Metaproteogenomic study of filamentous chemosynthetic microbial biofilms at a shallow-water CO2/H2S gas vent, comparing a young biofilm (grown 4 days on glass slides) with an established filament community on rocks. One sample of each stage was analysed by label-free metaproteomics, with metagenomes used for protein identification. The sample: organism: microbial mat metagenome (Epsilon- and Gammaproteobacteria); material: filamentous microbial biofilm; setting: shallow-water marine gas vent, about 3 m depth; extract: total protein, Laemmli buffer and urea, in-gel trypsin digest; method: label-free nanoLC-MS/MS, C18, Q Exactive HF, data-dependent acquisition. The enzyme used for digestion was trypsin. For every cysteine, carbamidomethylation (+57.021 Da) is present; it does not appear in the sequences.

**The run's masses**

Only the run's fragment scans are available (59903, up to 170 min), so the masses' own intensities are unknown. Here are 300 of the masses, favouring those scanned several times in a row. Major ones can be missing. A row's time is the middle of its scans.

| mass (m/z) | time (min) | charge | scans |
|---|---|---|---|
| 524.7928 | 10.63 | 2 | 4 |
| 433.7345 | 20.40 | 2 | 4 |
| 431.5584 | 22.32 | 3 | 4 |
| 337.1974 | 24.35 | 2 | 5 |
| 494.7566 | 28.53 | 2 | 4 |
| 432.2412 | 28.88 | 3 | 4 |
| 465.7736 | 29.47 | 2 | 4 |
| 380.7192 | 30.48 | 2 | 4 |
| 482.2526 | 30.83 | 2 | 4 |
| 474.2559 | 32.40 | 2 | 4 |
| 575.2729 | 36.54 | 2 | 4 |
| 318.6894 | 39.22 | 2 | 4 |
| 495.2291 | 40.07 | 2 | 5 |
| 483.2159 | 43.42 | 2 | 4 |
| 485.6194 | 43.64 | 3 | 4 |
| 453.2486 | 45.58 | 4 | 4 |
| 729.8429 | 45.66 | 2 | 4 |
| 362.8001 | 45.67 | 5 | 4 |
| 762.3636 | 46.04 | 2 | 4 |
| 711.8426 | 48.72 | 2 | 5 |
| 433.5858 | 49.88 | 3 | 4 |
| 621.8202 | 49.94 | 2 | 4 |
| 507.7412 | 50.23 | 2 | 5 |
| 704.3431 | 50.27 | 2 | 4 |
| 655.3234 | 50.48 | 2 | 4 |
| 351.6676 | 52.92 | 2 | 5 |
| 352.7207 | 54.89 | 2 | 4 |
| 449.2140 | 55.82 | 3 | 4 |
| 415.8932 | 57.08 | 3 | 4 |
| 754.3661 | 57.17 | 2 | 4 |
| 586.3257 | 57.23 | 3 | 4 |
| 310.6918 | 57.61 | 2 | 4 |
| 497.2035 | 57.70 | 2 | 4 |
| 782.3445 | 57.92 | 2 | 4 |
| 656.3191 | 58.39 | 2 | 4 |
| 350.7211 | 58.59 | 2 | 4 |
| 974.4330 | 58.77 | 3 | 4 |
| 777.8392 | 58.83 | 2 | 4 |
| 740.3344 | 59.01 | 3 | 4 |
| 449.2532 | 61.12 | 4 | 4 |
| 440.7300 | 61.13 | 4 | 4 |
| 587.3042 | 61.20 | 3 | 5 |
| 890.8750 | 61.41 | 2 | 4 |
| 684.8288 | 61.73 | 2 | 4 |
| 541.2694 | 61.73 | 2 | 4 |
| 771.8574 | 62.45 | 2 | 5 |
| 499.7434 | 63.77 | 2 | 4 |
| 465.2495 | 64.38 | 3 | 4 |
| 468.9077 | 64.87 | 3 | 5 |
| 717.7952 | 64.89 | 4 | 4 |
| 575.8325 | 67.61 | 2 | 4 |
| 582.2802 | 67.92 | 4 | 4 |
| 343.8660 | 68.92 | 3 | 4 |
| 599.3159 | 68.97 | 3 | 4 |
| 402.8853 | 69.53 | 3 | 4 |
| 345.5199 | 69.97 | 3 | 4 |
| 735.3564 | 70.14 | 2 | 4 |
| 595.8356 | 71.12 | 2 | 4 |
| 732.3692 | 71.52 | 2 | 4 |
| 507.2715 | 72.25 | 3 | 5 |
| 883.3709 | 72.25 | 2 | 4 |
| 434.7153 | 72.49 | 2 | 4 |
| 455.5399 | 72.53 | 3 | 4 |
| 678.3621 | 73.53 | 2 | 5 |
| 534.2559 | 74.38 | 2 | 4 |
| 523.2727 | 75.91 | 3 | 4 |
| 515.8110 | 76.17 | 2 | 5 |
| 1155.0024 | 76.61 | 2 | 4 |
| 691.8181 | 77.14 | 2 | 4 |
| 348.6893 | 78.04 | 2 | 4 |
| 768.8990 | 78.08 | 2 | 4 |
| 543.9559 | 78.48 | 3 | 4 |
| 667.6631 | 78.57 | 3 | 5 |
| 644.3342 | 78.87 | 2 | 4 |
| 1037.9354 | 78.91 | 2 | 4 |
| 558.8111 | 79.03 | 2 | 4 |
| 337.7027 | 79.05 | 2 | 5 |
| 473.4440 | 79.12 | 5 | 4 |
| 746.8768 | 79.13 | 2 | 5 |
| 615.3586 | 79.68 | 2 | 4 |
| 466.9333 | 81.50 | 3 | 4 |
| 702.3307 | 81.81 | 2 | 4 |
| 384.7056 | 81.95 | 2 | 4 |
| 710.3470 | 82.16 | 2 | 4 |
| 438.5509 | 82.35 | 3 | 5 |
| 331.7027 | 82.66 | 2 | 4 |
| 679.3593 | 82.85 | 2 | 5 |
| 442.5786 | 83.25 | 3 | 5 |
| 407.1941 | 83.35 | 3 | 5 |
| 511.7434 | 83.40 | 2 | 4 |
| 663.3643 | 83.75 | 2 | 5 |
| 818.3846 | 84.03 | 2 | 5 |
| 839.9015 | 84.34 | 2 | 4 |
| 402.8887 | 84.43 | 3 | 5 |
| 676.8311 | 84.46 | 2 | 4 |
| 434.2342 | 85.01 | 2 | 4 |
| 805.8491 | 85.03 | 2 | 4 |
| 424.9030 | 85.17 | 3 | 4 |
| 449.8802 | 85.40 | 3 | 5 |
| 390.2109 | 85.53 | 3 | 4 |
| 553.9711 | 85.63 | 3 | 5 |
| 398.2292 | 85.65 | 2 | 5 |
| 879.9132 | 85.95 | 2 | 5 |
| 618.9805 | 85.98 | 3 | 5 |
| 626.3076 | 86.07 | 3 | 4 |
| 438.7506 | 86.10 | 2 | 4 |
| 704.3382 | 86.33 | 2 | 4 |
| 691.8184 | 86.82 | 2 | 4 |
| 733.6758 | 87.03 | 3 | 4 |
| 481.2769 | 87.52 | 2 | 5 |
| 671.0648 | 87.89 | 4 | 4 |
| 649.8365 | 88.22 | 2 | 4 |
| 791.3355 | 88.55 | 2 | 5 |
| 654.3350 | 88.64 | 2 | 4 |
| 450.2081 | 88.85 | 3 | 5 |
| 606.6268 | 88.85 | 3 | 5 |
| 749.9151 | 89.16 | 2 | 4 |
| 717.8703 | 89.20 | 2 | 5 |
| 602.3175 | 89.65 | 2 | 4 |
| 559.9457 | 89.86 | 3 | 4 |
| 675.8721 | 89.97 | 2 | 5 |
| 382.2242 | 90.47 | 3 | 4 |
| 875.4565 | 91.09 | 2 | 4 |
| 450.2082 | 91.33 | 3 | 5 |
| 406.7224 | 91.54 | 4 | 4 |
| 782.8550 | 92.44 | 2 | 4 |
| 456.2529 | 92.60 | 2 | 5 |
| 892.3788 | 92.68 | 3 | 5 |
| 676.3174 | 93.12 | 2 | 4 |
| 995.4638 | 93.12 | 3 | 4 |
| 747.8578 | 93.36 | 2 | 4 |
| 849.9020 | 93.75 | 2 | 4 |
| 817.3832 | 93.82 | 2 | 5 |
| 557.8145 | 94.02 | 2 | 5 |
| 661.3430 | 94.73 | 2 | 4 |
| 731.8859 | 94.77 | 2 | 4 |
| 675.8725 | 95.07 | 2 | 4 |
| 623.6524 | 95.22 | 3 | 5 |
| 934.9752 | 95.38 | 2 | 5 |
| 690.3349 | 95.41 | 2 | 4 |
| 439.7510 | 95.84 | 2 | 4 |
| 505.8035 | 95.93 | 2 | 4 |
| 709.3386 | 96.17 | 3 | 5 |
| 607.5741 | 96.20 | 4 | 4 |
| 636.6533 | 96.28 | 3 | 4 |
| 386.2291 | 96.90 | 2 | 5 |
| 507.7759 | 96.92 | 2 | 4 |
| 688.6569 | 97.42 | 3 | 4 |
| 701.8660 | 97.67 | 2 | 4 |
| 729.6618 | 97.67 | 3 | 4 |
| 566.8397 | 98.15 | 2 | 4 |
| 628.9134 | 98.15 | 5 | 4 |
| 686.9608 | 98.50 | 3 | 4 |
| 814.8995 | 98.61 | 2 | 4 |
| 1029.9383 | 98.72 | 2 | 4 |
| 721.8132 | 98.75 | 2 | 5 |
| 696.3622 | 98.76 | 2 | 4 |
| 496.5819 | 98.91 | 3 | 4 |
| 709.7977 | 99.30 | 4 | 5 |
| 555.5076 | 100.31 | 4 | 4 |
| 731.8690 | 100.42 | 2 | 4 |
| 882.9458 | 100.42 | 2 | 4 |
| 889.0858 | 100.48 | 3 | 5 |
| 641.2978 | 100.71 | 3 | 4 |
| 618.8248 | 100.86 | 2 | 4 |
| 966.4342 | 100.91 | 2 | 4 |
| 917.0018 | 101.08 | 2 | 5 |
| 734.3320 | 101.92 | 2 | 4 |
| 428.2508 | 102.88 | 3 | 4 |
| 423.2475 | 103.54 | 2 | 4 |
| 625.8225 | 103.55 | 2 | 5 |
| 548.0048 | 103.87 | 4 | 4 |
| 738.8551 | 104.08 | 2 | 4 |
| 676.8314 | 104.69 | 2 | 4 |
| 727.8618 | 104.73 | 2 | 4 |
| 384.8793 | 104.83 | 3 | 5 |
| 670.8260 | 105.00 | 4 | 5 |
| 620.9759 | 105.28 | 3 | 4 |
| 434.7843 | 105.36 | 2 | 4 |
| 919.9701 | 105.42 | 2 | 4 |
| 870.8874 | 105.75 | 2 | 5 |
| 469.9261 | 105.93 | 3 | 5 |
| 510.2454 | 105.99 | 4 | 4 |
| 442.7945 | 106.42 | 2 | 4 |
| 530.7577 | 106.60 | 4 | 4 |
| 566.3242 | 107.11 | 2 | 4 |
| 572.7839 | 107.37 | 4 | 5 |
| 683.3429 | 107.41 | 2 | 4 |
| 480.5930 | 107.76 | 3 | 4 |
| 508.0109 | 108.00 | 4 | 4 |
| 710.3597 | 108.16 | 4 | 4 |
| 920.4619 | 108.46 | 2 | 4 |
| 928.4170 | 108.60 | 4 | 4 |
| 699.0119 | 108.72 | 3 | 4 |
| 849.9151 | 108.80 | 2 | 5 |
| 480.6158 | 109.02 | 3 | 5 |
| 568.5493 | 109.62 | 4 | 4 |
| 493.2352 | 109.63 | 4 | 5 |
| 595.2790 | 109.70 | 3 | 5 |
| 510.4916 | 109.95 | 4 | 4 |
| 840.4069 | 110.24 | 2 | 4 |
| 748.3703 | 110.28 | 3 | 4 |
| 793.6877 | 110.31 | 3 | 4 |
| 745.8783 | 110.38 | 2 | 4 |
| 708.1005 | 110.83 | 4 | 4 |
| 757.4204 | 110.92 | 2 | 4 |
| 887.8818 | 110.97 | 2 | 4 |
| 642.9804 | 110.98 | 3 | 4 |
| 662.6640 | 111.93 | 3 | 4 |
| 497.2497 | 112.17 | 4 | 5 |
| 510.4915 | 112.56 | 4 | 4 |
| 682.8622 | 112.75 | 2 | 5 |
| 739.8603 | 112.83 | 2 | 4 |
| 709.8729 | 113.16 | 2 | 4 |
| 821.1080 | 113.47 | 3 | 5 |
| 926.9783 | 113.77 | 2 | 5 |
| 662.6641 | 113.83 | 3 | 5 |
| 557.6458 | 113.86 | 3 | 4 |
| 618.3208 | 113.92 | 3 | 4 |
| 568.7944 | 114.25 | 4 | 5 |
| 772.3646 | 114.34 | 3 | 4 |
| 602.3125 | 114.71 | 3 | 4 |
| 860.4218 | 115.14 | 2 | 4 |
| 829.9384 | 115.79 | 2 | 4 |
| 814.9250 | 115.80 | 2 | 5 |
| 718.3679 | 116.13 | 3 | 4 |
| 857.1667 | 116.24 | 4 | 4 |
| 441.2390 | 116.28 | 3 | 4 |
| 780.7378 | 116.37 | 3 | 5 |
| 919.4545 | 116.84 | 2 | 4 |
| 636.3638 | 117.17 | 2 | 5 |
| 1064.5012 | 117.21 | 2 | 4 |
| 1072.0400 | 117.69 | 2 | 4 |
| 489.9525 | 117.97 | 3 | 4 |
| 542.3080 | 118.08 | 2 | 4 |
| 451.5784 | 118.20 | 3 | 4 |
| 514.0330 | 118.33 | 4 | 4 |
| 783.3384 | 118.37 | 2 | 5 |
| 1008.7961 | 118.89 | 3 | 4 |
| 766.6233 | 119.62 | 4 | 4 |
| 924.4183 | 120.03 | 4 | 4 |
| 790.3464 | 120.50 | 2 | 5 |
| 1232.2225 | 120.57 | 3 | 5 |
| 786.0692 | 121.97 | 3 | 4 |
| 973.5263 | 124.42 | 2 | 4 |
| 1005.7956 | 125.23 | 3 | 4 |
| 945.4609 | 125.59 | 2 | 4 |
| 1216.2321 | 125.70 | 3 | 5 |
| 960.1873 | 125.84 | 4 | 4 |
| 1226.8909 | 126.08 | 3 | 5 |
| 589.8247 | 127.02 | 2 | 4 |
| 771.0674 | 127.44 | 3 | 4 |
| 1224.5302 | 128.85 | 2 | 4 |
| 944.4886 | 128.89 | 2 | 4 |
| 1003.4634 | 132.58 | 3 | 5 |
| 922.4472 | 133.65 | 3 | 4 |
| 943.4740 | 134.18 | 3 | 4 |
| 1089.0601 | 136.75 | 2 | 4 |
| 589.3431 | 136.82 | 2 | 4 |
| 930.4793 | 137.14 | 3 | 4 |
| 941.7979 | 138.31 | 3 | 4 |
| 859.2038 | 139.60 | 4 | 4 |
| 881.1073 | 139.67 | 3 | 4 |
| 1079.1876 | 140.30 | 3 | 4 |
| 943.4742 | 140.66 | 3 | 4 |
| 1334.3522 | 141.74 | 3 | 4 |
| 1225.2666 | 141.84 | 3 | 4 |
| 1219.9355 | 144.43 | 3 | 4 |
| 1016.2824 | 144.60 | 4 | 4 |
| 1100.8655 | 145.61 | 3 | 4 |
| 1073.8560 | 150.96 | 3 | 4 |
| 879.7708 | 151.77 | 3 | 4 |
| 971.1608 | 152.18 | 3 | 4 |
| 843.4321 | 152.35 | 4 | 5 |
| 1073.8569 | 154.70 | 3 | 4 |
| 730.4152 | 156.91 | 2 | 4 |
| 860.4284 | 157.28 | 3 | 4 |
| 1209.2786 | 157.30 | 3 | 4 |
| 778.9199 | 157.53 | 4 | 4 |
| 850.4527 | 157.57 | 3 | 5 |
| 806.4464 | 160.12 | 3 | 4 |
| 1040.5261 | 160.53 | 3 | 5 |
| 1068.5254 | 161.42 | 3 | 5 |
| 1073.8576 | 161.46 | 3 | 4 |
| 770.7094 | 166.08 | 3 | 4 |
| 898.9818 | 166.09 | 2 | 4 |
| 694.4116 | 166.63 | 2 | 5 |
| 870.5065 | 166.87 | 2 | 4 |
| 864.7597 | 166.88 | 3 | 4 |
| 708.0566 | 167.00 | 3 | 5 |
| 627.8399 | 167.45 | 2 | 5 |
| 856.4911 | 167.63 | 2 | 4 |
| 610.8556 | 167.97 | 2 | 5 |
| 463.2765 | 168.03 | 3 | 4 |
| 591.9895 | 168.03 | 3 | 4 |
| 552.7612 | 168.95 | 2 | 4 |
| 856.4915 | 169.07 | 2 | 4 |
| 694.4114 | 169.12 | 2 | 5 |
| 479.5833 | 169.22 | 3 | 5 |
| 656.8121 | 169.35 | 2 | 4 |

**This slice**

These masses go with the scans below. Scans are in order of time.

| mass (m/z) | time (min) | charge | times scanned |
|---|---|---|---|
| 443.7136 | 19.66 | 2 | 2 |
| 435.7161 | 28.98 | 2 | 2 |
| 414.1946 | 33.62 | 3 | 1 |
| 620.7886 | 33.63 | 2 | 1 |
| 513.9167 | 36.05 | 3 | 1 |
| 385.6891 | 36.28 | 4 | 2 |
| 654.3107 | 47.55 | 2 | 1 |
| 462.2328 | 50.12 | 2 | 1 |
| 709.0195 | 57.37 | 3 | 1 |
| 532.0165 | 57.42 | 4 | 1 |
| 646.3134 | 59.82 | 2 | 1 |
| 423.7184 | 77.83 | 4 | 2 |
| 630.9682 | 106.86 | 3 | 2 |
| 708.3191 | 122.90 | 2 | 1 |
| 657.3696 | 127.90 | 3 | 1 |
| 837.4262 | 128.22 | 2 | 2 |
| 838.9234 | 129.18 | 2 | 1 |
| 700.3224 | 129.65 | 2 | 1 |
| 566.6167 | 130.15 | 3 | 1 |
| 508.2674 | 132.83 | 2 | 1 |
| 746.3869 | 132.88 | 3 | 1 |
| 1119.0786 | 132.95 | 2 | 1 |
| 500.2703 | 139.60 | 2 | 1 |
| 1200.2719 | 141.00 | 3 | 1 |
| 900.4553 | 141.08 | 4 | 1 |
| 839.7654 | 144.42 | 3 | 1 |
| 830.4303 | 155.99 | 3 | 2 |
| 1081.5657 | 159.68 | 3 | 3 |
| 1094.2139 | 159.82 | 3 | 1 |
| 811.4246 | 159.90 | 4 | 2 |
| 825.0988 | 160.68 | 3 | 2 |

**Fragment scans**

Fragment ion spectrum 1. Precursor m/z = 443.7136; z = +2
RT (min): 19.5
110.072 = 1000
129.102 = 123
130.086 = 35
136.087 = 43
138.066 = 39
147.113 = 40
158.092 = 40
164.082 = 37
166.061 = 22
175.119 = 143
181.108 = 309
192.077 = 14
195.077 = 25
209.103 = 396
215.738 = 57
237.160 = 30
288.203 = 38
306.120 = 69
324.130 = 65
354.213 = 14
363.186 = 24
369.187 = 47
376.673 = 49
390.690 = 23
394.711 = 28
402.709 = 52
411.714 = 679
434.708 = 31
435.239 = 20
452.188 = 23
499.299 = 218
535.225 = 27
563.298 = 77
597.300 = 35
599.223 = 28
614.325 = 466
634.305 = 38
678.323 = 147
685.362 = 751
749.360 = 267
Fragment assignments: 110.072 is Imm-H, 158.092 is y1-NH3, 175.119 is y1, 181.108 is a2, 209.103 is b2, 288.203 is y2, 306.120 is b3-H2O, 324.130 is b3, 411.714 is p-CH4SO++, 434.708 is p-H2O++, 435.239 is y3, 452.188 is b4, 499.299 is y4-CH4SO, 535.225 is b5-CH4SO, 563.298 is y4, 599.223 is b5, 614.325 is y5-CH4SO, 678.323 is y5, 685.362 is y6-CH4SO, 749.360 is y6
Assignment: HADQM(+15.99)IR [possible, 50%]; or HADQM(+15.99)LR [possible, 50%]

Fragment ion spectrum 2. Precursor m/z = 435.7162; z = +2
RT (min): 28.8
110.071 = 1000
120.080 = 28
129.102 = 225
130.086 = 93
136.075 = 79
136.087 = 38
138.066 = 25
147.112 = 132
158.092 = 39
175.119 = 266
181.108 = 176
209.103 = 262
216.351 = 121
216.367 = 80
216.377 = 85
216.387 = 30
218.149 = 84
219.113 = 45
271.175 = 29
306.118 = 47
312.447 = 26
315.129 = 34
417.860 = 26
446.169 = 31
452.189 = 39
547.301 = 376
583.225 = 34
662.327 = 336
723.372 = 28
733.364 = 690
Fragment assignments: 110.071 is Imm-H, 158.092 is y1-NH3, 175.119 is y1, 181.108 is a2, 209.103 is b2, 271.175 is y2-NH3, 306.118 is b3-H2O, 315.129 is internal ADQ, 446.169 is internal ADQM, 452.189 is b4, 547.301 is y4, 583.225 is b5, 662.327 is y5, 733.364 is y6
Assignment: HADQMIR [possible, 50%]; or HADQMLR [possible, 50%]

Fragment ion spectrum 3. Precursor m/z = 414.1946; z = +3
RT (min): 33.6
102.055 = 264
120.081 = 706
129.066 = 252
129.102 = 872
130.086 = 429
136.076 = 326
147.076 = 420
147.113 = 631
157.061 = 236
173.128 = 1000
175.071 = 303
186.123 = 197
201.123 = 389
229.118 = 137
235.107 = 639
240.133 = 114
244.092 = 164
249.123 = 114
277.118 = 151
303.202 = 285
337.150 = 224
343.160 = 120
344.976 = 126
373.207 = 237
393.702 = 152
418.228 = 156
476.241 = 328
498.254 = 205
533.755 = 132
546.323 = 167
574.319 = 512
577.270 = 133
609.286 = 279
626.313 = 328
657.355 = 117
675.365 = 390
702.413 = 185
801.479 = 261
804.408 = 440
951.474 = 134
Fragment assignments: 102.055 is Imm-E, 120.081 is Imm-F, 129.102 is y1-H2O, 130.086 is y1-NH3, 147.113 is y1, 175.071 is a2, 303.202 is y3, 393.702 is y7-H2O++, 418.228 is y4, 476.241 is y8++, 546.323 is y5, 577.270 is y10++, 657.355 is y6-H2O, 675.365 is y6, 804.408 is y7, 951.474 is y8
Assignment: SDSFEEKDGVK [likely, 80%]; or SSDFEEKDGVK [unlikely, 15%]

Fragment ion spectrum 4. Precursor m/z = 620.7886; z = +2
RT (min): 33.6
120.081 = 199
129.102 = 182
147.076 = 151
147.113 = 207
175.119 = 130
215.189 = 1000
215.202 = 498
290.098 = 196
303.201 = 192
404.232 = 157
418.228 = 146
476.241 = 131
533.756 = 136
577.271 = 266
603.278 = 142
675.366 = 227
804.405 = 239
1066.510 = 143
Fragment assignments: 120.081 is Imm-F, 129.102 is y1-H2O, 147.113 is y1, 290.098 is b3, 303.201 is y3, 418.228 is y4, 476.241 is y8++, 577.271 is y10++, 675.366 is y6, 804.405 is y7
Assignment: SDSFEEKDGVK [probable, 90%]; or SSDFEEKDGVK [unlikely, 5%]

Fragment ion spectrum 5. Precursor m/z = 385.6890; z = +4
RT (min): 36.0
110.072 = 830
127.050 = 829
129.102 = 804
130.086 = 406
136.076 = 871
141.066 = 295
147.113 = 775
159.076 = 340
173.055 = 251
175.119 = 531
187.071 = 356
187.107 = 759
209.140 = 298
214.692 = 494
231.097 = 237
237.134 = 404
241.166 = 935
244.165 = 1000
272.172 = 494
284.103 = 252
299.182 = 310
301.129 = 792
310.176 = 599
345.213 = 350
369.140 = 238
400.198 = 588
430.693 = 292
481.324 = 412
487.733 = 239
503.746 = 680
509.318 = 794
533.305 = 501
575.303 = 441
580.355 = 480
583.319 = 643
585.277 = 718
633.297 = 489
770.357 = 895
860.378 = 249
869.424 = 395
Fragment assignments: 110.072 is Imm-H, 129.102 is a2, 130.086 is y1-NH3, 136.076 is Imm-Y, 147.113 is y1, 310.176 is y2, 400.198 is internal VYH, 503.746 is y8++, 585.277 is y9++, 633.297 is y5, 770.357 is y6, 869.424 is y7
Assignment: VGDVYHVHGHEYK [confident, 99%]

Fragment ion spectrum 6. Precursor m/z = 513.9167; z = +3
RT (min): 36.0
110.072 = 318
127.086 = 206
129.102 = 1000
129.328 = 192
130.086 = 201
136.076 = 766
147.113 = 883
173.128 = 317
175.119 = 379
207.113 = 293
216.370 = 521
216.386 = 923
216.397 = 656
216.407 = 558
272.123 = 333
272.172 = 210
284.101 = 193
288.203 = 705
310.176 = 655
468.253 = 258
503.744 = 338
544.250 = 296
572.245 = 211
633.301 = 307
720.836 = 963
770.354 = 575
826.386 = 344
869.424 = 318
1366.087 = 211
Same neutral mass as scan 5, at another charge and at about the same time. The peaks in common include that scan's y1, y2, y5, y6, y7 and y8++.
Fragment assignments: 110.072 is Imm-H, 129.102 is a2, 130.086 is y1-NH3, 136.076 is Imm-Y, 147.113 is y1, 272.123 is b3, 310.176 is y2, 503.744 is y8++, 633.301 is y5, 720.836 is y12++, 770.354 is y6, 869.424 is y7
Assignment: VGDVYHVHGHEYK [confident, 99%]

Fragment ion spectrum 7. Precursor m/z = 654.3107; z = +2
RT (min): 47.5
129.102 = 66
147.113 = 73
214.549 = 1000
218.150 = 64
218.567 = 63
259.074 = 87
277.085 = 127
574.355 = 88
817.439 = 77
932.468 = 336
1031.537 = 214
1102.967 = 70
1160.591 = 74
Fragment assignments: 129.102 is y1-H2O, 147.113 is y1, 218.150 is y2, 259.074 is b2-H2O, 277.085 is b2, 574.355 is y6, 817.439 is y8, 932.468 is y9, 1031.537 is y10
Assignment: M(+15.99)EVDDQSGVLAK [confident, 99%]

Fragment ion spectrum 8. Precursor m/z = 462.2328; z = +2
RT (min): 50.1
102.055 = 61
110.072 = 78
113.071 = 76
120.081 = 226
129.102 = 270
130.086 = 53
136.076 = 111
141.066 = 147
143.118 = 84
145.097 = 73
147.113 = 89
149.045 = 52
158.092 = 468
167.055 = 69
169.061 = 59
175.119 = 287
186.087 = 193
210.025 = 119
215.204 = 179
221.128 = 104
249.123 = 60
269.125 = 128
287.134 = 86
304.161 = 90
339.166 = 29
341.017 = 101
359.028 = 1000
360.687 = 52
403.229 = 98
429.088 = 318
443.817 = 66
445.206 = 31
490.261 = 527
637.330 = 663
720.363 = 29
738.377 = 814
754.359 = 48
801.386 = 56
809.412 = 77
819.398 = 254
Fragment assignments: 102.055 is Imm-E, 120.081 is Imm-F, 158.092 is a2, 169.061 is b2-NH3, 175.119 is y1, 186.087 is b2, 221.128 is internal TF-CO, 249.123 is internal TF, 269.125 is b3-H2O, 287.134 is b3, 304.161 is y2, 360.687 is y6-H2O++, 403.229 is y3, 490.261 is y4, 637.330 is y5, 720.363 is y6-H2O, 738.377 is y6, 809.412 is y7
Assignment: NATFSVER [confident, 99%]

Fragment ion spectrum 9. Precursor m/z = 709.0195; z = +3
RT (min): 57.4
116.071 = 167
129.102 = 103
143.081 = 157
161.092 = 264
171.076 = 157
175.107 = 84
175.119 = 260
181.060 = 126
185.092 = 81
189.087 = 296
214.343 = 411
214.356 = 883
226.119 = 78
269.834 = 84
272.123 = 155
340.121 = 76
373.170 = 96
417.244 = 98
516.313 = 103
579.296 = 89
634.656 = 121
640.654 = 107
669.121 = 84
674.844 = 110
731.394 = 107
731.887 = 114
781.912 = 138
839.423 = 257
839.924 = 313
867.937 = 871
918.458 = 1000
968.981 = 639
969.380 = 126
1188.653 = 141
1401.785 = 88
Fragment assignments: 161.092 is a2, 171.076 is b2-H2O, 175.119 is y1, 189.087 is b2, 272.123 is b3-H2O, 373.170 is b4-H2O, 417.244 is y3, 516.313 is y4, 674.844 is y11++, 731.394 is y12++, 781.912 is y13++, 839.423 is y14++, 839.924 is y14++ isotope, 867.937 is y15++, 918.458 is y16++, 968.981 is y17++, 1188.653 is y10
Assignment: STTTGDTLCSDKDKVVLER [confident, 99%]

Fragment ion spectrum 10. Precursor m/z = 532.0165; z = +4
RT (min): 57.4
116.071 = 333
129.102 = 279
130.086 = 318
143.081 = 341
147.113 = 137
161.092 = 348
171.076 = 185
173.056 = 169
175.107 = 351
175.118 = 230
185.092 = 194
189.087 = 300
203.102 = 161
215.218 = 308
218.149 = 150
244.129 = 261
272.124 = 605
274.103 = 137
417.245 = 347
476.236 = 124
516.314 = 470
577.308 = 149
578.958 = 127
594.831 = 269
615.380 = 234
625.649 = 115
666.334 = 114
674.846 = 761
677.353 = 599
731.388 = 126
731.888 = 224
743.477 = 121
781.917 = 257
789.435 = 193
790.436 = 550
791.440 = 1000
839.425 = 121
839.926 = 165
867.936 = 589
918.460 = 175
The same neutral mass as scan 9, at another charge and at about the same time. Shared peaks include scan 9's y3, y4, y11++, y12++, y13++, y14++, y15++ and y16++.
Fragment assignments: 161.092 is a2, 171.076 is b2-H2O, 173.056 is internal GD, 175.107 is internal TT-CO, 175.118 is y1, 185.092 is internal TT-H2O, 189.087 is b2, 203.102 is internal TT, 244.129 is internal DK, 272.124 is b3-H2O, 274.103 is internal TGD, 417.245 is y3, 516.314 is y4, 578.958 is y15+++, 594.831 is y10++, 615.380 is y5, 666.334 is y11-NH3++, 674.846 is y11++, 731.388 is y12++, 731.888 is y12++ isotope, 743.477 is y6, 781.917 is y13++, 839.425 is y14++, 839.926 is y14++ isotope, 867.936 is y15++, 918.460 is y16++
Assignment: STTTGDTLCSDKDKVVLER [confident, 99%]

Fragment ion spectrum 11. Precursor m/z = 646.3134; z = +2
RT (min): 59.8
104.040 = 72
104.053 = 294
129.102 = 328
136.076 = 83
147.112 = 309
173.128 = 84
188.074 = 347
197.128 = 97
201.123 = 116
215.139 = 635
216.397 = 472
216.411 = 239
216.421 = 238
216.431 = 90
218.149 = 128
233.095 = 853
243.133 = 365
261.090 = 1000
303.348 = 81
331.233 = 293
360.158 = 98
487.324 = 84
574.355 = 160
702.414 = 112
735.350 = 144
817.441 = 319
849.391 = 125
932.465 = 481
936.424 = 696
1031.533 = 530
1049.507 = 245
Against scan 7, the neutral mass is about 15.99 Da lighter. Shared peaks include that scan's y1, y2, y6, y8, y9 and y10. Shifted by that mass: that scan's b2 to 261.090.
Fragment assignments: 104.053 is Imm-M, 129.102 is y1-H2O, 147.112 is y1, 201.123 is y2-NH3, 218.149 is y2, 233.095 is a2, 261.090 is b2, 331.233 is y3, 360.158 is b3, 487.324 is y5, 574.355 is y6, 702.414 is y7, 817.441 is y8, 932.465 is y9, 1031.533 is y10
Assignment: MEVDDQSGVLAK [confident, 99%]

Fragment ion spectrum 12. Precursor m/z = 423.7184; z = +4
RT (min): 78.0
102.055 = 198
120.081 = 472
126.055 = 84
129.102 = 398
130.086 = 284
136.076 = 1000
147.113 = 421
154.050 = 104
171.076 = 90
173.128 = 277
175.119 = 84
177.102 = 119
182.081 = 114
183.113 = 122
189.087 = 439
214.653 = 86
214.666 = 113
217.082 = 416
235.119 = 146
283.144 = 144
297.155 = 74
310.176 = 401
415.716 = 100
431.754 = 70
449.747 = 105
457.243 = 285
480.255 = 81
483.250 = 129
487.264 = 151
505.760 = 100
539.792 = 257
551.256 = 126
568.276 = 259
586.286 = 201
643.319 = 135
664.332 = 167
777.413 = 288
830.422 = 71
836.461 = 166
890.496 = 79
Fragment assignments: 102.055 is Imm-E, 120.081 is Imm-F, 129.102 is y1-H2O, 130.086 is y1-NH3, 136.076 is Imm-Y, 147.113 is y1, 189.087 is a2, 217.082 is b2, 310.176 is y2, 415.716 is b7++, 457.243 is y3, 568.276 is y4-H2O, 586.286 is y4, 830.422 is b7
Assignment: SELKKEDYLEFYK [confident, 99%]

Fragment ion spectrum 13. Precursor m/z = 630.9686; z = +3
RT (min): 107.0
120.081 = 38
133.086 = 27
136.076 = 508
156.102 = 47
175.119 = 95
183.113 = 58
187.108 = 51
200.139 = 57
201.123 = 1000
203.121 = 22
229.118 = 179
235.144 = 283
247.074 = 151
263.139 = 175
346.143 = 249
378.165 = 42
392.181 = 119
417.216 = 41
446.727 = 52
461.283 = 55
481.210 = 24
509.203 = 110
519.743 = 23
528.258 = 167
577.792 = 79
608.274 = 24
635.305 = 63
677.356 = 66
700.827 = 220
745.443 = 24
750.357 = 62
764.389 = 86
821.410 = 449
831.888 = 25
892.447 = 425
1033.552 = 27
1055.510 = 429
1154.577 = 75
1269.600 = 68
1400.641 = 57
Fragment assignments: 136.076 is Imm-Y, 175.119 is y1, 201.123 is a2, 229.118 is b2, 235.144 is internal YV-CO, 247.074 is internal MD, 263.139 is internal YV, 346.143 is internal VMD, 378.165 is internal DVY, 392.181 is b3, 446.727 is y9++, 461.283 is y4, 509.203 is internal YVMD, 519.743 is y10-NH3++, 528.258 is y10++, 577.792 is y11++, 635.305 is y12++, 677.356 is y6, 700.827 is y13++, 750.357 is y14++, 764.389 is y7, 821.410 is y8, 831.888 is y15++, 892.447 is y9, 1055.510 is y10, 1154.577 is y11, 1269.600 is y12, 1400.641 is y13
Assignment: DIYVMDVYAGSSEASKR [confident, 99%]

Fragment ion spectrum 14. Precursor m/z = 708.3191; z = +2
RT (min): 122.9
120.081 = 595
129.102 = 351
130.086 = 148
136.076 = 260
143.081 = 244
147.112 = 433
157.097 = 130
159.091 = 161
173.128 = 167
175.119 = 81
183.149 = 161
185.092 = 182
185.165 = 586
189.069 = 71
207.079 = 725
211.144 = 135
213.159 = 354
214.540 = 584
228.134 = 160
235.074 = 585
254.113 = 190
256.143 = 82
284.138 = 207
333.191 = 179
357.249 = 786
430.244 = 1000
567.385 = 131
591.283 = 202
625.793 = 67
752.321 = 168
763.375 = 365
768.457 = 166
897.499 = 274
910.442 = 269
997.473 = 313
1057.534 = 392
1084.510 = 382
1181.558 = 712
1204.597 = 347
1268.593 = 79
Fragment assignments: 120.081 is Imm-F, 129.102 is y1-H2O, 130.086 is y1-NH3, 147.112 is y1, 157.097 is internal SP-CO, 159.091 is Imm-W, 185.092 is internal SP, 207.079 is a2, 235.074 is b2, 256.143 is internal PW-CO, 284.138 is internal PW, 333.191 is y2, 430.244 is y3, 591.283 is y10++, 625.793 is y11-H2O++, 763.375 is y6, 910.442 is y7, 997.473 is y8, 1084.510 is y9, 1181.558 is y10, 1268.593 is y11
Assignment: M(+15.99)SPSSFGFEPWK [confident, 99%]
Apparently also in the isolation window: VLFCESNPIPIK, 2+, precursor 708.88. Ions: 213.159 is b2, 357.249 is y3, 567.385 is y5, 768.457 is y7, 897.499 is y8, 1057.534 is y9, 1204.597 is y10

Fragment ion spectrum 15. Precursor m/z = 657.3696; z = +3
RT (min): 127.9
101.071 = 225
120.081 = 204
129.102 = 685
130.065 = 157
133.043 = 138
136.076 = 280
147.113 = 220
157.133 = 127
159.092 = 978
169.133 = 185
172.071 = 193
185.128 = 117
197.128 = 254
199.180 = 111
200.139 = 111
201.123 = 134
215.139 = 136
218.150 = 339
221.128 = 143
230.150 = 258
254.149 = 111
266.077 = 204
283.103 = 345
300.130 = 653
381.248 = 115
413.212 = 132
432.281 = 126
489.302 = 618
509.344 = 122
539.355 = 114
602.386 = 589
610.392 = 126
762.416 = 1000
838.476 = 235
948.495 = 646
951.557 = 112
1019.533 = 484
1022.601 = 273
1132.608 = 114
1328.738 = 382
Fragment assignments: 101.071 is Imm-Q, 129.102 is y1-H2O, 133.043 is Imm-C(cam), 147.113 is y1, 157.133 is internal IA-CO, 159.092 is Imm-W, 169.133 is internal PV-CO, 172.071 is b2, 185.128 is internal IA, 197.128 is internal PV, 200.139 is y2-H2O, 201.123 is y2-NH3, 215.139 is internal IT, 218.150 is y2, 230.150 is internal TK, 283.103 is b3-NH3, 300.130 is b3, 381.248 is internal PVIA, 413.212 is b4, 432.281 is y4, 489.302 is y5, 602.386 is y6, 762.416 is y7, 838.476 is b8, 948.495 is y8, 951.557 is b9, 1019.533 is y9, 1022.601 is b10, 1132.608 is y10, 1328.738 is y12
Assignment: NGQITKPVIAWCIGTIAK [confident, 99%]

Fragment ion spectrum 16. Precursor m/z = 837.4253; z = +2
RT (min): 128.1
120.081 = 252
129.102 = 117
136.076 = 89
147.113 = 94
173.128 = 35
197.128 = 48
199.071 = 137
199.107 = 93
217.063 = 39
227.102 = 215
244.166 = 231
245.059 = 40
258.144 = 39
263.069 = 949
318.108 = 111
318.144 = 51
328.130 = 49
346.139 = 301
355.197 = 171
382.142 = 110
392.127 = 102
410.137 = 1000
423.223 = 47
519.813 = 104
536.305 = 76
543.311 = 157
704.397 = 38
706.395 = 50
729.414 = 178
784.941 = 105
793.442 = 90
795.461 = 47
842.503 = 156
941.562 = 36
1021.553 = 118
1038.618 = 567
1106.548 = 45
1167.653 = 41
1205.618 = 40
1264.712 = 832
Fragment assignments: no ion series assigned
Assignment: not identified

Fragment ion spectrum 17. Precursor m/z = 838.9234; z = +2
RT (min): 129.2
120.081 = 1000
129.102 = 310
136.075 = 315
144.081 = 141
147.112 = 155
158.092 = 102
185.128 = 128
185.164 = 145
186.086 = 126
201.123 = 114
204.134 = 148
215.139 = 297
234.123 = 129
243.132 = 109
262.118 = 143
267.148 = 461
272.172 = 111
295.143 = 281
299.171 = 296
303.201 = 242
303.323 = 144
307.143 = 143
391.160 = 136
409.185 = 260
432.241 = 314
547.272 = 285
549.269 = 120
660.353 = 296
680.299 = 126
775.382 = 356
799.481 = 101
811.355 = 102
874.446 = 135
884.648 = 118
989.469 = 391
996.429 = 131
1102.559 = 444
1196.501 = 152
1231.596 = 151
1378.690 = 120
Fragment assignments: 120.081 is Imm-F, 129.102 is y1-H2O, 147.112 is y1, 158.092 is internal AN-CO, 185.128 is b2, 186.086 is internal AN, 204.134 is y2, 215.139 is internal EI-CO, 234.123 is internal NF-CO, 243.132 is internal EI, 262.118 is internal NF, 299.171 is b3, 303.201 is y3, 391.160 is internal NFE, 432.241 is y4, 547.272 is y5, 660.353 is y6, 775.382 is y7, 874.446 is y8, 989.469 is y9, 1102.559 is y10, 1231.596 is y11
Assignment: IANFEIDVDIN(+0.98)EVGK [confident, 99%]

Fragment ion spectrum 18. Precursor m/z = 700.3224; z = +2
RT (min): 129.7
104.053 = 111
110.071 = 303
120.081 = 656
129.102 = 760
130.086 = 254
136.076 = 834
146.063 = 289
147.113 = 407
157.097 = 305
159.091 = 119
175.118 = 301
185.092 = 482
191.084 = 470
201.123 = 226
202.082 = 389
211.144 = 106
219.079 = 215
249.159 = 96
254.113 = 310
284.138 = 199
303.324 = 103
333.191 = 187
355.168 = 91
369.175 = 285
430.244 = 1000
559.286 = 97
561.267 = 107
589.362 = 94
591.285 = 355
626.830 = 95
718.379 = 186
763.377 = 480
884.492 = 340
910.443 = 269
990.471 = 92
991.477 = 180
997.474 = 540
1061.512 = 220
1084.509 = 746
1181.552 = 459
Compared with scan 14, the neutral mass is about 15.99 Da lighter. The peaks in common include scan 14's y2, y3, y6, y7, y8, y9, y10 and y10++. Shifted by that mass: scan 14's b2 to 219.079.
Fragment assignments: 104.053 is Imm-M, 120.081 is Imm-F, 129.102 is y1-H2O, 130.086 is y1-NH3, 147.113 is y1, 157.097 is internal SP-CO, 159.091 is Imm-W, 185.092 is internal SP, 191.084 is a2, 219.079 is b2, 284.138 is internal PW, 333.191 is y2, 430.244 is y3, 559.286 is y4, 591.285 is y10++, 763.377 is y6, 910.443 is y7, 997.474 is y8, 1084.509 is y9, 1181.552 is y10
Assignment: MSPSSFGFEPWK [confident, 99%]

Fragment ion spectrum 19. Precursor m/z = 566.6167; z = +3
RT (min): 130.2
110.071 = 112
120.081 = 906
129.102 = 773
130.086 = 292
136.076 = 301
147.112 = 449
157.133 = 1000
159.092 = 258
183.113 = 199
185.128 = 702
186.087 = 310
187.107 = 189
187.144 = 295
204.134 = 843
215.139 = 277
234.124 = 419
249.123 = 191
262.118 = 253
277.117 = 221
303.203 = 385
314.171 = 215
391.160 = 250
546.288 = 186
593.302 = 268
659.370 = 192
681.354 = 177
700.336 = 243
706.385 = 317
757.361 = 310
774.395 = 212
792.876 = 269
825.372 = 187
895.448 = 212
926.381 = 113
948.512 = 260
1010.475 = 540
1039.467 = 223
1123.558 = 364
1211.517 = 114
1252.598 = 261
Compared with scan 17, this peptide measures about 21.00 Da heavier. Recurring here: scan 17's b2, y1, y2 and y3. Moved by the same mass: scan 17's y9 to 1010.475, y10 to 1123.558, y11 to 1252.598.
Fragment assignments: 120.081 is Imm-F, 129.102 is y1-H2O, 130.086 is y1-NH3, 147.112 is y1, 157.133 is a2, 185.128 is b2, 186.087 is internal AN, 187.107 is y2-NH3, 204.134 is y2, 234.124 is internal NF-CO, 249.123 is internal FE-CO, 262.118 is internal NF, 277.117 is internal FE, 303.203 is y3, 391.160 is internal NFE, 546.288 is y5, 659.370 is y6, 700.336 is y12++, 757.361 is y13++, 774.395 is y7, 792.876 is y14++, 825.372 is b7, 1010.475 is y9, 1039.467 is b9, 1123.558 is y10, 1252.598 is y11
Assignment: IANFEIDVDINEVGK, carrying a sodium ion in place of a proton (+21.982 Da) at an undetermined site [probable, 90%]

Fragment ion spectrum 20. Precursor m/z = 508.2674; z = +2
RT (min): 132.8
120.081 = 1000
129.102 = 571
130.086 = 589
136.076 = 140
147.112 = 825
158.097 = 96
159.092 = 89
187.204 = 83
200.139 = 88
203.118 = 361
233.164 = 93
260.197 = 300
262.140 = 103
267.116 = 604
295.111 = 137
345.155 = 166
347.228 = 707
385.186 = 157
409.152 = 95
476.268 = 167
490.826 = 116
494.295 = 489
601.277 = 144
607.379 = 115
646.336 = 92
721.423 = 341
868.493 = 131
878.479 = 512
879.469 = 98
Fragment assignments: 120.081 is Imm-F, 129.102 is y1-H2O, 130.086 is y1-NH3, 147.112 is y1, 260.197 is y2, 267.116 is a2, 295.111 is b2, 345.155 is b3-CH4SO, 347.228 is y3, 409.152 is b3, 476.268 is p-CH4SO++, 494.295 is y4, 607.379 is y5, 721.423 is y6, 868.493 is y7
Assignment: M(+15.99)FNLFSLK [confident, 99%]

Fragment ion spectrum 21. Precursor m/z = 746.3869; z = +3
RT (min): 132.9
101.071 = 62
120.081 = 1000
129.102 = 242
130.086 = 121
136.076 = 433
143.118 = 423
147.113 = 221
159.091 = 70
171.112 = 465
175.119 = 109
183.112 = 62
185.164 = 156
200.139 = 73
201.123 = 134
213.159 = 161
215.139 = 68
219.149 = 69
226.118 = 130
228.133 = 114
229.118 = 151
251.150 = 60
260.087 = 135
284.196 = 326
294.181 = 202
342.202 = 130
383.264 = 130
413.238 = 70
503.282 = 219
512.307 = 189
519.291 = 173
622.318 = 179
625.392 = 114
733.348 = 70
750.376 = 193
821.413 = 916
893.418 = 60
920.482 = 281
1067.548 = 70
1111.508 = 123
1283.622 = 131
Fragment assignments: 101.071 is Imm-Q, 120.081 is Imm-F, 129.102 is y1-H2O, 130.086 is y1-NH3, 143.118 is a2, 147.113 is y1, 171.112 is b2, 185.164 is internal VI-CO, 200.139 is internal IN-CO, 201.123 is internal VE-CO, 213.159 is internal VI, 228.133 is internal IN, 229.118 is internal VE, 284.196 is b3, 294.181 is y2, 342.202 is internal IVE, 383.264 is b4, 512.307 is b5, 622.318 is y5, 625.392 is b6, 733.348 is y6-NH3, 750.376 is y6, 821.413 is y7, 920.482 is y8, 1067.548 is y9, 1283.622 is y11
Assignment: AVIVEINSQTDFVAQNDVFK [confident, 99%]

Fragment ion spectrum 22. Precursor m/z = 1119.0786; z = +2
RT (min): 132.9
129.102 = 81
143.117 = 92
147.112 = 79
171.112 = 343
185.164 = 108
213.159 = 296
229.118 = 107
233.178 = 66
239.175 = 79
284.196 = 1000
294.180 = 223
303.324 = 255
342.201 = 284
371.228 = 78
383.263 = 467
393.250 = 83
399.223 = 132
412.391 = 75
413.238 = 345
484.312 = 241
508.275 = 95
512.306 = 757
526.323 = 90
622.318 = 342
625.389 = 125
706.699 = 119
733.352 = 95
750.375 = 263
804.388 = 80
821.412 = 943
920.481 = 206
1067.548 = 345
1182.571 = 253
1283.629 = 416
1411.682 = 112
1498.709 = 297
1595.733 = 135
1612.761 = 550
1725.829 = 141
Same neutral mass as scan 21, in a different charge state and at about the same time. The peaks in common include that scan's y1, y2, y5, y6, y7, y8, y9 and y11.
Fragment assignments: 129.102 is y1-H2O, 143.117 is a2, 147.112 is y1, 171.112 is b2, 185.164 is internal VI-CO, 213.159 is internal VI, 229.118 is internal VE, 284.196 is b3, 294.180 is y2, 342.201 is internal IVE, 383.263 is b4, 393.250 is y3, 484.312 is a5, 508.275 is y4, 512.306 is b5, 622.318 is y5, 625.389 is b6, 733.352 is y6-NH3, 750.375 is y6, 804.388 is y7-NH3, 821.412 is y7, 920.481 is y8, 1067.548 is y9, 1182.571 is y10, 1283.629 is y11, 1411.682 is y12, 1498.709 is y13, 1595.733 is y14-NH3, 1612.761 is y14, 1725.829 is y15
Assignment: AVIVEINSQTDFVAQNDVFK [confident, 99%]

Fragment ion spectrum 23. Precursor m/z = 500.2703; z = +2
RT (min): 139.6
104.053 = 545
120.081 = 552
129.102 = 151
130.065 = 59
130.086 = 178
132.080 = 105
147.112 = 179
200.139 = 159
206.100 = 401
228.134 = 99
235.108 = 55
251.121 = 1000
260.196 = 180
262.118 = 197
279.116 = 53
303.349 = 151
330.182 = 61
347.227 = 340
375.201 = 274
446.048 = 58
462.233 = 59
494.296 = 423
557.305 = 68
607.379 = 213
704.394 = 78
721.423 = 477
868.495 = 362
Against scan 20, the neutral mass is about 15.99 Da lighter. The peaks in common include scan 20's y1, y2, y3, y4, y5, y6 and y7. Moved by the same mass: that scan's b2 to 279.116.
Fragment assignments: 104.053 is Imm-M, 120.081 is Imm-F, 129.102 is y1-H2O, 130.086 is y1-NH3, 147.112 is y1, 200.139 is internal NL-CO, 228.134 is internal NL, 235.108 is internal FS, 251.121 is a2, 260.196 is y2, 262.118 is internal FN, 279.116 is b2, 347.227 is y3, 375.201 is internal FNL, 462.233 is internal NLFS, 494.296 is y4, 607.379 is y5, 704.394 is y6-NH3, 721.423 is y6, 868.495 is y7
Assignment: MFNLFSLK [confident, 99%]

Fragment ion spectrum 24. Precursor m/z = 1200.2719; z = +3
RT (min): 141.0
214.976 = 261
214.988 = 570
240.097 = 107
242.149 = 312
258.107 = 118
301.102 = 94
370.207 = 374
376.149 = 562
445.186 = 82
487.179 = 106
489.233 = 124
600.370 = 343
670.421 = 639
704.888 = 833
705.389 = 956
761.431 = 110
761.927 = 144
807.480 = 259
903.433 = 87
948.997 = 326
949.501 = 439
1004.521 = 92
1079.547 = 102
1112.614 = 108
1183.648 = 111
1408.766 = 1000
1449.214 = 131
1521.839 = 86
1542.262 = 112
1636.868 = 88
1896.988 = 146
Fragment assignments: 240.097 is internal EQ-H2O, 242.149 is b2, 258.107 is internal EQ, 370.207 is b3, 376.149 is internal PYD, 445.186 is internal GCNI, 489.233 is internal PYDI, 670.421 is y6, 704.888 is y14++, 705.389 is y14++ isotope, 761.431 is y15++, 761.927 is y15++ isotope, 807.480 is y7, 903.433 is b7, 948.997 is y18++, 949.501 is y18++ isotope, 1004.521 is y19-NH3++, 1112.614 is y10, 1183.648 is y11, 1408.766 is y14, 1521.839 is y15, 1636.868 is y16, 1896.988 is y18
Assignment: LQQFWAEQGCNIVQPYDIPAGAGTFHPATLLR [probable, 90%]

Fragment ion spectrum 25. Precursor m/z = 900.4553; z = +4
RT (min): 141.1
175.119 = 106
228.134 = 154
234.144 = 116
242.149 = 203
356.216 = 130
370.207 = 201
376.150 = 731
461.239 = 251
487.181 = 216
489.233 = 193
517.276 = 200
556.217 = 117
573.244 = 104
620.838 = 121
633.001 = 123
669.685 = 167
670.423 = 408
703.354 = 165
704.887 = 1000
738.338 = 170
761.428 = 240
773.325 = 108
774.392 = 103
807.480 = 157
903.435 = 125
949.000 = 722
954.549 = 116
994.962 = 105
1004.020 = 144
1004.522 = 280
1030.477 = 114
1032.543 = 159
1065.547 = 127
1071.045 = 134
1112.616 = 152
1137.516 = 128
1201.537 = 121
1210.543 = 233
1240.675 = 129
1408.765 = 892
The same neutral mass as scan 24, at another charge and at about the same time. Shared peaks include that scan's b7, y6, y7, y10, y14, y14++, y15++ and y18++.
Fragment assignments: 175.119 is y1, 228.134 is internal NI, 242.149 is b2, 370.207 is b3, 376.150 is internal PYD, 489.233 is internal PYDI, 517.276 is b4, 620.838 is y12++, 633.001 is y18+++, 670.423 is y6, 703.354 is b5, 704.887 is y14++, 761.428 is y15++, 774.392 is b6, 807.480 is y7, 903.435 is b7, 949.000 is y18++, 954.549 is y8, 1004.020 is y19-H2O++, 1004.522 is y19-NH3++, 1112.616 is y10, 1240.675 is y12, 1408.765 is y14
Assignment: LQQFWAEQGCNIVQPYDIPAGAGTFHPATLLR [probable, 90%]

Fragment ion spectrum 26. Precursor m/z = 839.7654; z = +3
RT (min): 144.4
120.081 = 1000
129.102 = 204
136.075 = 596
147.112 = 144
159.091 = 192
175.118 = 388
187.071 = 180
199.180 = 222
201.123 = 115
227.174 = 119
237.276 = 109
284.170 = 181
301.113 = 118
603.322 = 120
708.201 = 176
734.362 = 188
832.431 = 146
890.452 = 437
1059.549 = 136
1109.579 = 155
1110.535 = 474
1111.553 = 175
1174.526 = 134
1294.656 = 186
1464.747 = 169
Fragment assignments: no ion series assigned
Assignment: unassigned

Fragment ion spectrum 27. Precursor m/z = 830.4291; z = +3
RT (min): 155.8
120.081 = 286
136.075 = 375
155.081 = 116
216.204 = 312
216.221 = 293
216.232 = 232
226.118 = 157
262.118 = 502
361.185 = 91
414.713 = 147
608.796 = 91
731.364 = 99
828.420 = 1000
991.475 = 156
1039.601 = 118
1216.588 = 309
Fragment assignments: 120.081 is Imm-F, 136.075 is Imm-Y, 155.081 is internal PG, 226.118 is internal PGA, 262.118 is b2, 414.713 is y8++, 608.796 is y12++, 731.364 is y7, 828.420 is y8, 991.475 is y9, 1039.601 is b9-H2O, 1216.588 is y12
Assignment: FNLPLLM(+15.99)LVDTPGAYPGIGAEER [possible, 55%]; or FNIPVLM(+15.99)LIDTPGAYPGLGAEER [unlikely, 5%]

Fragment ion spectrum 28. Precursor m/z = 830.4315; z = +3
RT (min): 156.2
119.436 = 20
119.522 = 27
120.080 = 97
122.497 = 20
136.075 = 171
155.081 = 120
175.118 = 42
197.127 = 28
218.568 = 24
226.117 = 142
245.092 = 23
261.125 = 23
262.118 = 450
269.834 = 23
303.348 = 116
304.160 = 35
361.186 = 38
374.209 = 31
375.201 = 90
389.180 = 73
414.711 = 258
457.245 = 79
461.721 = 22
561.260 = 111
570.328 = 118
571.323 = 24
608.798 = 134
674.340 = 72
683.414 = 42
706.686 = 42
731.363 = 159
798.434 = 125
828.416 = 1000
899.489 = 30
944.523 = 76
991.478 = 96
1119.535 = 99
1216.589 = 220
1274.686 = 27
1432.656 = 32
Fragment assignments: 120.080 is Imm-F, 136.075 is Imm-Y, 155.081 is internal PG, 175.118 is y1, 197.127 is internal PV, 226.117 is internal PGA, 245.092 is b2-NH3, 261.125 is internal LM(+15.99), 262.118 is b2, 304.160 is y2, 374.209 is internal LM(+15.99)L, 375.201 is b3, 389.180 is internal PGAY, 414.711 is y8++, 457.245 is internal PVLM(+15.99), 561.260 is y5, 570.328 is internal PVLM(+15.99)L, 571.323 is b5, 608.798 is y12++, 674.340 is y6, 683.414 is internal PVLM(+15.99)LI, 731.363 is y7, 828.416 is y8, 944.523 is b8, 991.478 is y9, 1119.535 is y11, 1216.589 is y12, 1432.656 is y14
Assignment: FNIPVLM(+15.99)LIDTPGAYPGLGAEER [probable, 95%]

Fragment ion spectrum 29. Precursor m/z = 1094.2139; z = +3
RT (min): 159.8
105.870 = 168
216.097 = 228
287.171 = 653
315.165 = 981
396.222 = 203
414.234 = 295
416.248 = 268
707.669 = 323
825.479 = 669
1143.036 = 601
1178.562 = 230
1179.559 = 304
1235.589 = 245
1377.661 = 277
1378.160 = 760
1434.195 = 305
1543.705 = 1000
Fragment assignments: 216.097 is b3, 287.171 is a4, 315.165 is b4, 396.222 is b5-H2O, 414.234 is b5, 416.248 is y4, 825.479 is y8, 1143.036 is y21++, 1178.562 is y22++, 1377.661 is y26++, 1378.160 is y26++ isotope, 1434.195 is y27++
Assignment: TGGVVIGDIIAPIFFNTAEDGGCIPIQAPTAK with a calcium ion in place of two protons (+37.947 Da); the site is not settled [possible, 40%]

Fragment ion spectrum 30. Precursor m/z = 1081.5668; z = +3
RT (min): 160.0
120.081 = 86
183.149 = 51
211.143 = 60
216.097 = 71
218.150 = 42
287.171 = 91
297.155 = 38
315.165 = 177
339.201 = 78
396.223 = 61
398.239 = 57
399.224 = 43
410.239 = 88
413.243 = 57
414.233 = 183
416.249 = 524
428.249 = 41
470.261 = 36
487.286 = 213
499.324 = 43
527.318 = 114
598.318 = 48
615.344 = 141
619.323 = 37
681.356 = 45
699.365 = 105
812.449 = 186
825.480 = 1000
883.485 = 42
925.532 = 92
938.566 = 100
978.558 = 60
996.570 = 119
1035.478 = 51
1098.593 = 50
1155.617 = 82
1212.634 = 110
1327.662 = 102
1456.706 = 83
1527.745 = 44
Fragment assignments: 120.081 is Imm-F, 183.149 is internal PI-CO, 211.143 is internal PI, 216.097 is b3, 218.150 is y2, 287.171 is a4, 297.155 is b4-H2O, 315.165 is b4, 339.201 is internal PIQ, 396.223 is b5-H2O, 398.239 is y4-H2O, 399.224 is y4-NH3, 410.239 is internal PIQA, 413.243 is y8++, 414.233 is b5, 416.249 is y4, 470.261 is y5-NH3, 487.286 is y5, 499.324 is a6, 527.318 is b6, 598.318 is y6-NH3, 615.344 is y6, 619.323 is internal PIFFN, 681.356 is b8-H2O, 699.365 is b8, 812.449 is b9, 825.480 is y8, 925.532 is b10, 938.566 is y9, 978.558 is b11-H2O, 996.570 is b11, 1098.593 is y10, 1155.617 is y11, 1212.634 is y12, 1327.662 is y13, 1456.706 is y14, 1527.745 is y15
Assignment: TGGVVIGDIIAPIFFNTAEDGGCIPIQAPTAK [confident, 99%]

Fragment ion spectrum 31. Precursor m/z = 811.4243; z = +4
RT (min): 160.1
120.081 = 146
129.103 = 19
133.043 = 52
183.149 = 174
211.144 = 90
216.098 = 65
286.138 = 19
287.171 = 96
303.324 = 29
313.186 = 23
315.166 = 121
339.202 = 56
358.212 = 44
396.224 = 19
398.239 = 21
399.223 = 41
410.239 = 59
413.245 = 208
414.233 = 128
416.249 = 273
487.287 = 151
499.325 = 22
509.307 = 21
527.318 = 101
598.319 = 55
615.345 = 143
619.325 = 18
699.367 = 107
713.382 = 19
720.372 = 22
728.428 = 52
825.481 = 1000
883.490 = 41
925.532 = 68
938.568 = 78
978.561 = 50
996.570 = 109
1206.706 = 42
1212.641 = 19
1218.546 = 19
Same neutral mass as scan 30, at another charge and at about the same time. Shared peaks include scan 30's b11, y4, y5, y6, y8, y8++, y9 and y12.
Fragment assignments: 120.081 is Imm-F, 129.103 is y1-H2O, 133.043 is Imm-C(cam), 183.149 is internal PI-CO, 211.144 is internal PI, 216.098 is b3, 286.138 is internal IGD, 287.171 is a4, 313.186 is internal IQA, 315.166 is b4, 339.202 is internal PIQ, 358.212 is internal PIF, 396.224 is b5-H2O, 398.239 is y4-H2O, 399.223 is y4-NH3, 410.239 is internal PIQA, 413.245 is y8++, 414.233 is b5, 416.249 is y4, 487.287 is y5, 499.325 is a6, 509.307 is b6-H2O, 527.318 is b6, 598.319 is y6-NH3, 615.345 is y6, 619.325 is internal PIFFN, 699.367 is b8, 720.372 is internal PIFFNT, 728.428 is y7, 825.481 is y8, 925.532 is b10, 938.568 is y9, 978.561 is b11-H2O, 996.570 is b11, 1206.706 is b13, 1212.641 is y12
Assignment: TGGVVIGDIIAPIFFNTAEDGGCIPIQAPTAK [probable, 90%]

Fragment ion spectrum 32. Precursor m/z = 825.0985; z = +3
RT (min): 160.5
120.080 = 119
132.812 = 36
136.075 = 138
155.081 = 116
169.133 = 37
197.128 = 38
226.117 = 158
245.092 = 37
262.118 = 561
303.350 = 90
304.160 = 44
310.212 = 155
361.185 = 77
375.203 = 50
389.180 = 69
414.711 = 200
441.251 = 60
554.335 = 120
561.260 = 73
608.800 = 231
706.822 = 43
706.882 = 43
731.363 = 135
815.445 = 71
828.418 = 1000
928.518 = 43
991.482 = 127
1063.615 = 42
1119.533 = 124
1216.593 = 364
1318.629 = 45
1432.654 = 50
Against scan 28, the neutral mass is about 16.00 Da lighter. The peaks in common include scan 28's y7, y8, y8++, y9, y11, y12, y12++ and y14. Moved by the same mass: scan 28's b8 to 928.518.
Fragment assignments: 120.080 is Imm-F, 136.075 is Imm-Y, 155.081 is internal PG, 169.133 is internal PV-CO, 197.128 is internal PV, 226.117 is internal PGA, 245.092 is b2-NH3, 262.118 is b2, 304.160 is y2, 310.212 is internal IPV, 375.203 is b3, 389.180 is internal PGAY, 414.711 is y8++, 441.251 is internal PVLM, 554.335 is internal PVLML, 561.260 is y5, 608.800 is y12++, 731.363 is y7, 815.445 is b7, 828.418 is y8, 928.518 is b8, 991.482 is y9, 1119.533 is y11, 1216.593 is y12, 1432.654 is y14
Assignment: FNIPVLMLIDTPGAYPGLGAEER [likely, 70%]; or FNLPLLMLVDTPGAYPGIGAEER [unlikely, 25%]

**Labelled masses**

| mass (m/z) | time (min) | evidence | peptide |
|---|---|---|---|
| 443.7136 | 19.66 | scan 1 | HADQM(+15.99)IR (I or L uncertain) |
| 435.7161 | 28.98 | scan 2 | HADQMIR (I or L uncertain) |
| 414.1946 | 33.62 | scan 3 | SDSFEEKDGVK (uncertain) |
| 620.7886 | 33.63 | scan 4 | SDSFEEKDGVK |
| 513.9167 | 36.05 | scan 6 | VGDVYHVHGHEYK |
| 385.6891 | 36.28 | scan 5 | VGDVYHVHGHEYK |
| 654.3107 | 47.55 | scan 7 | M(+15.99)EVDDQSGVLAK |
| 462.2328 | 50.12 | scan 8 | NATFSVER |
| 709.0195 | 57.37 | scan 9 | STTTGDTLCSDKDKVVLER |
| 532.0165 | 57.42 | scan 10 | STTTGDTLCSDKDKVVLER |
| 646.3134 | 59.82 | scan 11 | MEVDDQSGVLAK |
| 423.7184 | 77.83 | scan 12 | SELKKEDYLEFYK |
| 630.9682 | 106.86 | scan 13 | DIYVMDVYAGSSEASKR |
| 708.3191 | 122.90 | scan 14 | M(+15.99)SPSSFGFEPWK |
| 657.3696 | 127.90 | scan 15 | NGQITKPVIAWCIGTIAK |
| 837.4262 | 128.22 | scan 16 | unknown |
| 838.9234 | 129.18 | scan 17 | IANFEIDVDIN(+0.98)EVGK |
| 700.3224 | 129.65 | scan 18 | MSPSSFGFEPWK |
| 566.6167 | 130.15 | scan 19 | IANFEIDVDINEVGK plus a sodium ion in place of a proton (+21.982 Da), site not determined |
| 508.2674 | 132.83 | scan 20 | M(+15.99)FNLFSLK |
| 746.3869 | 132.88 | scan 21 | AVIVEINSQTDFVAQNDVFK |
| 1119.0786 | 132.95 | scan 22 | AVIVEINSQTDFVAQNDVFK |
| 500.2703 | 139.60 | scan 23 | MFNLFSLK |
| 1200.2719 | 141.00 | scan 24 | LQQFWAEQGCNIVQPYDIPAGAGTFHPATLLR |
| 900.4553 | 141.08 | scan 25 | LQQFWAEQGCNIVQPYDIPAGAGTFHPATLLR |
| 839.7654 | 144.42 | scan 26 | unknown |
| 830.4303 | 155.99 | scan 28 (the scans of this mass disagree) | FNIPVLM(+15.99)LIDTPGAYPGLGAEER |
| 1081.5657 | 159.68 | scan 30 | TGGVVIGDIIAPIFFNTAEDGGCIPIQAPTAK |
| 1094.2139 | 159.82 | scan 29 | TGGVVIGDIIAPIFFNTAEDGGCIPIQAPTAK and a calcium ion in place of two protons (+37.947 Da), position not fixed by the fragments (only a guess) |
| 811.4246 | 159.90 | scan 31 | TGGVVIGDIIAPIFFNTAEDGGCIPIQAPTAK |
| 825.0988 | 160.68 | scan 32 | FNIPVLMLIDTPGAYPGLGAEER (uncertain) |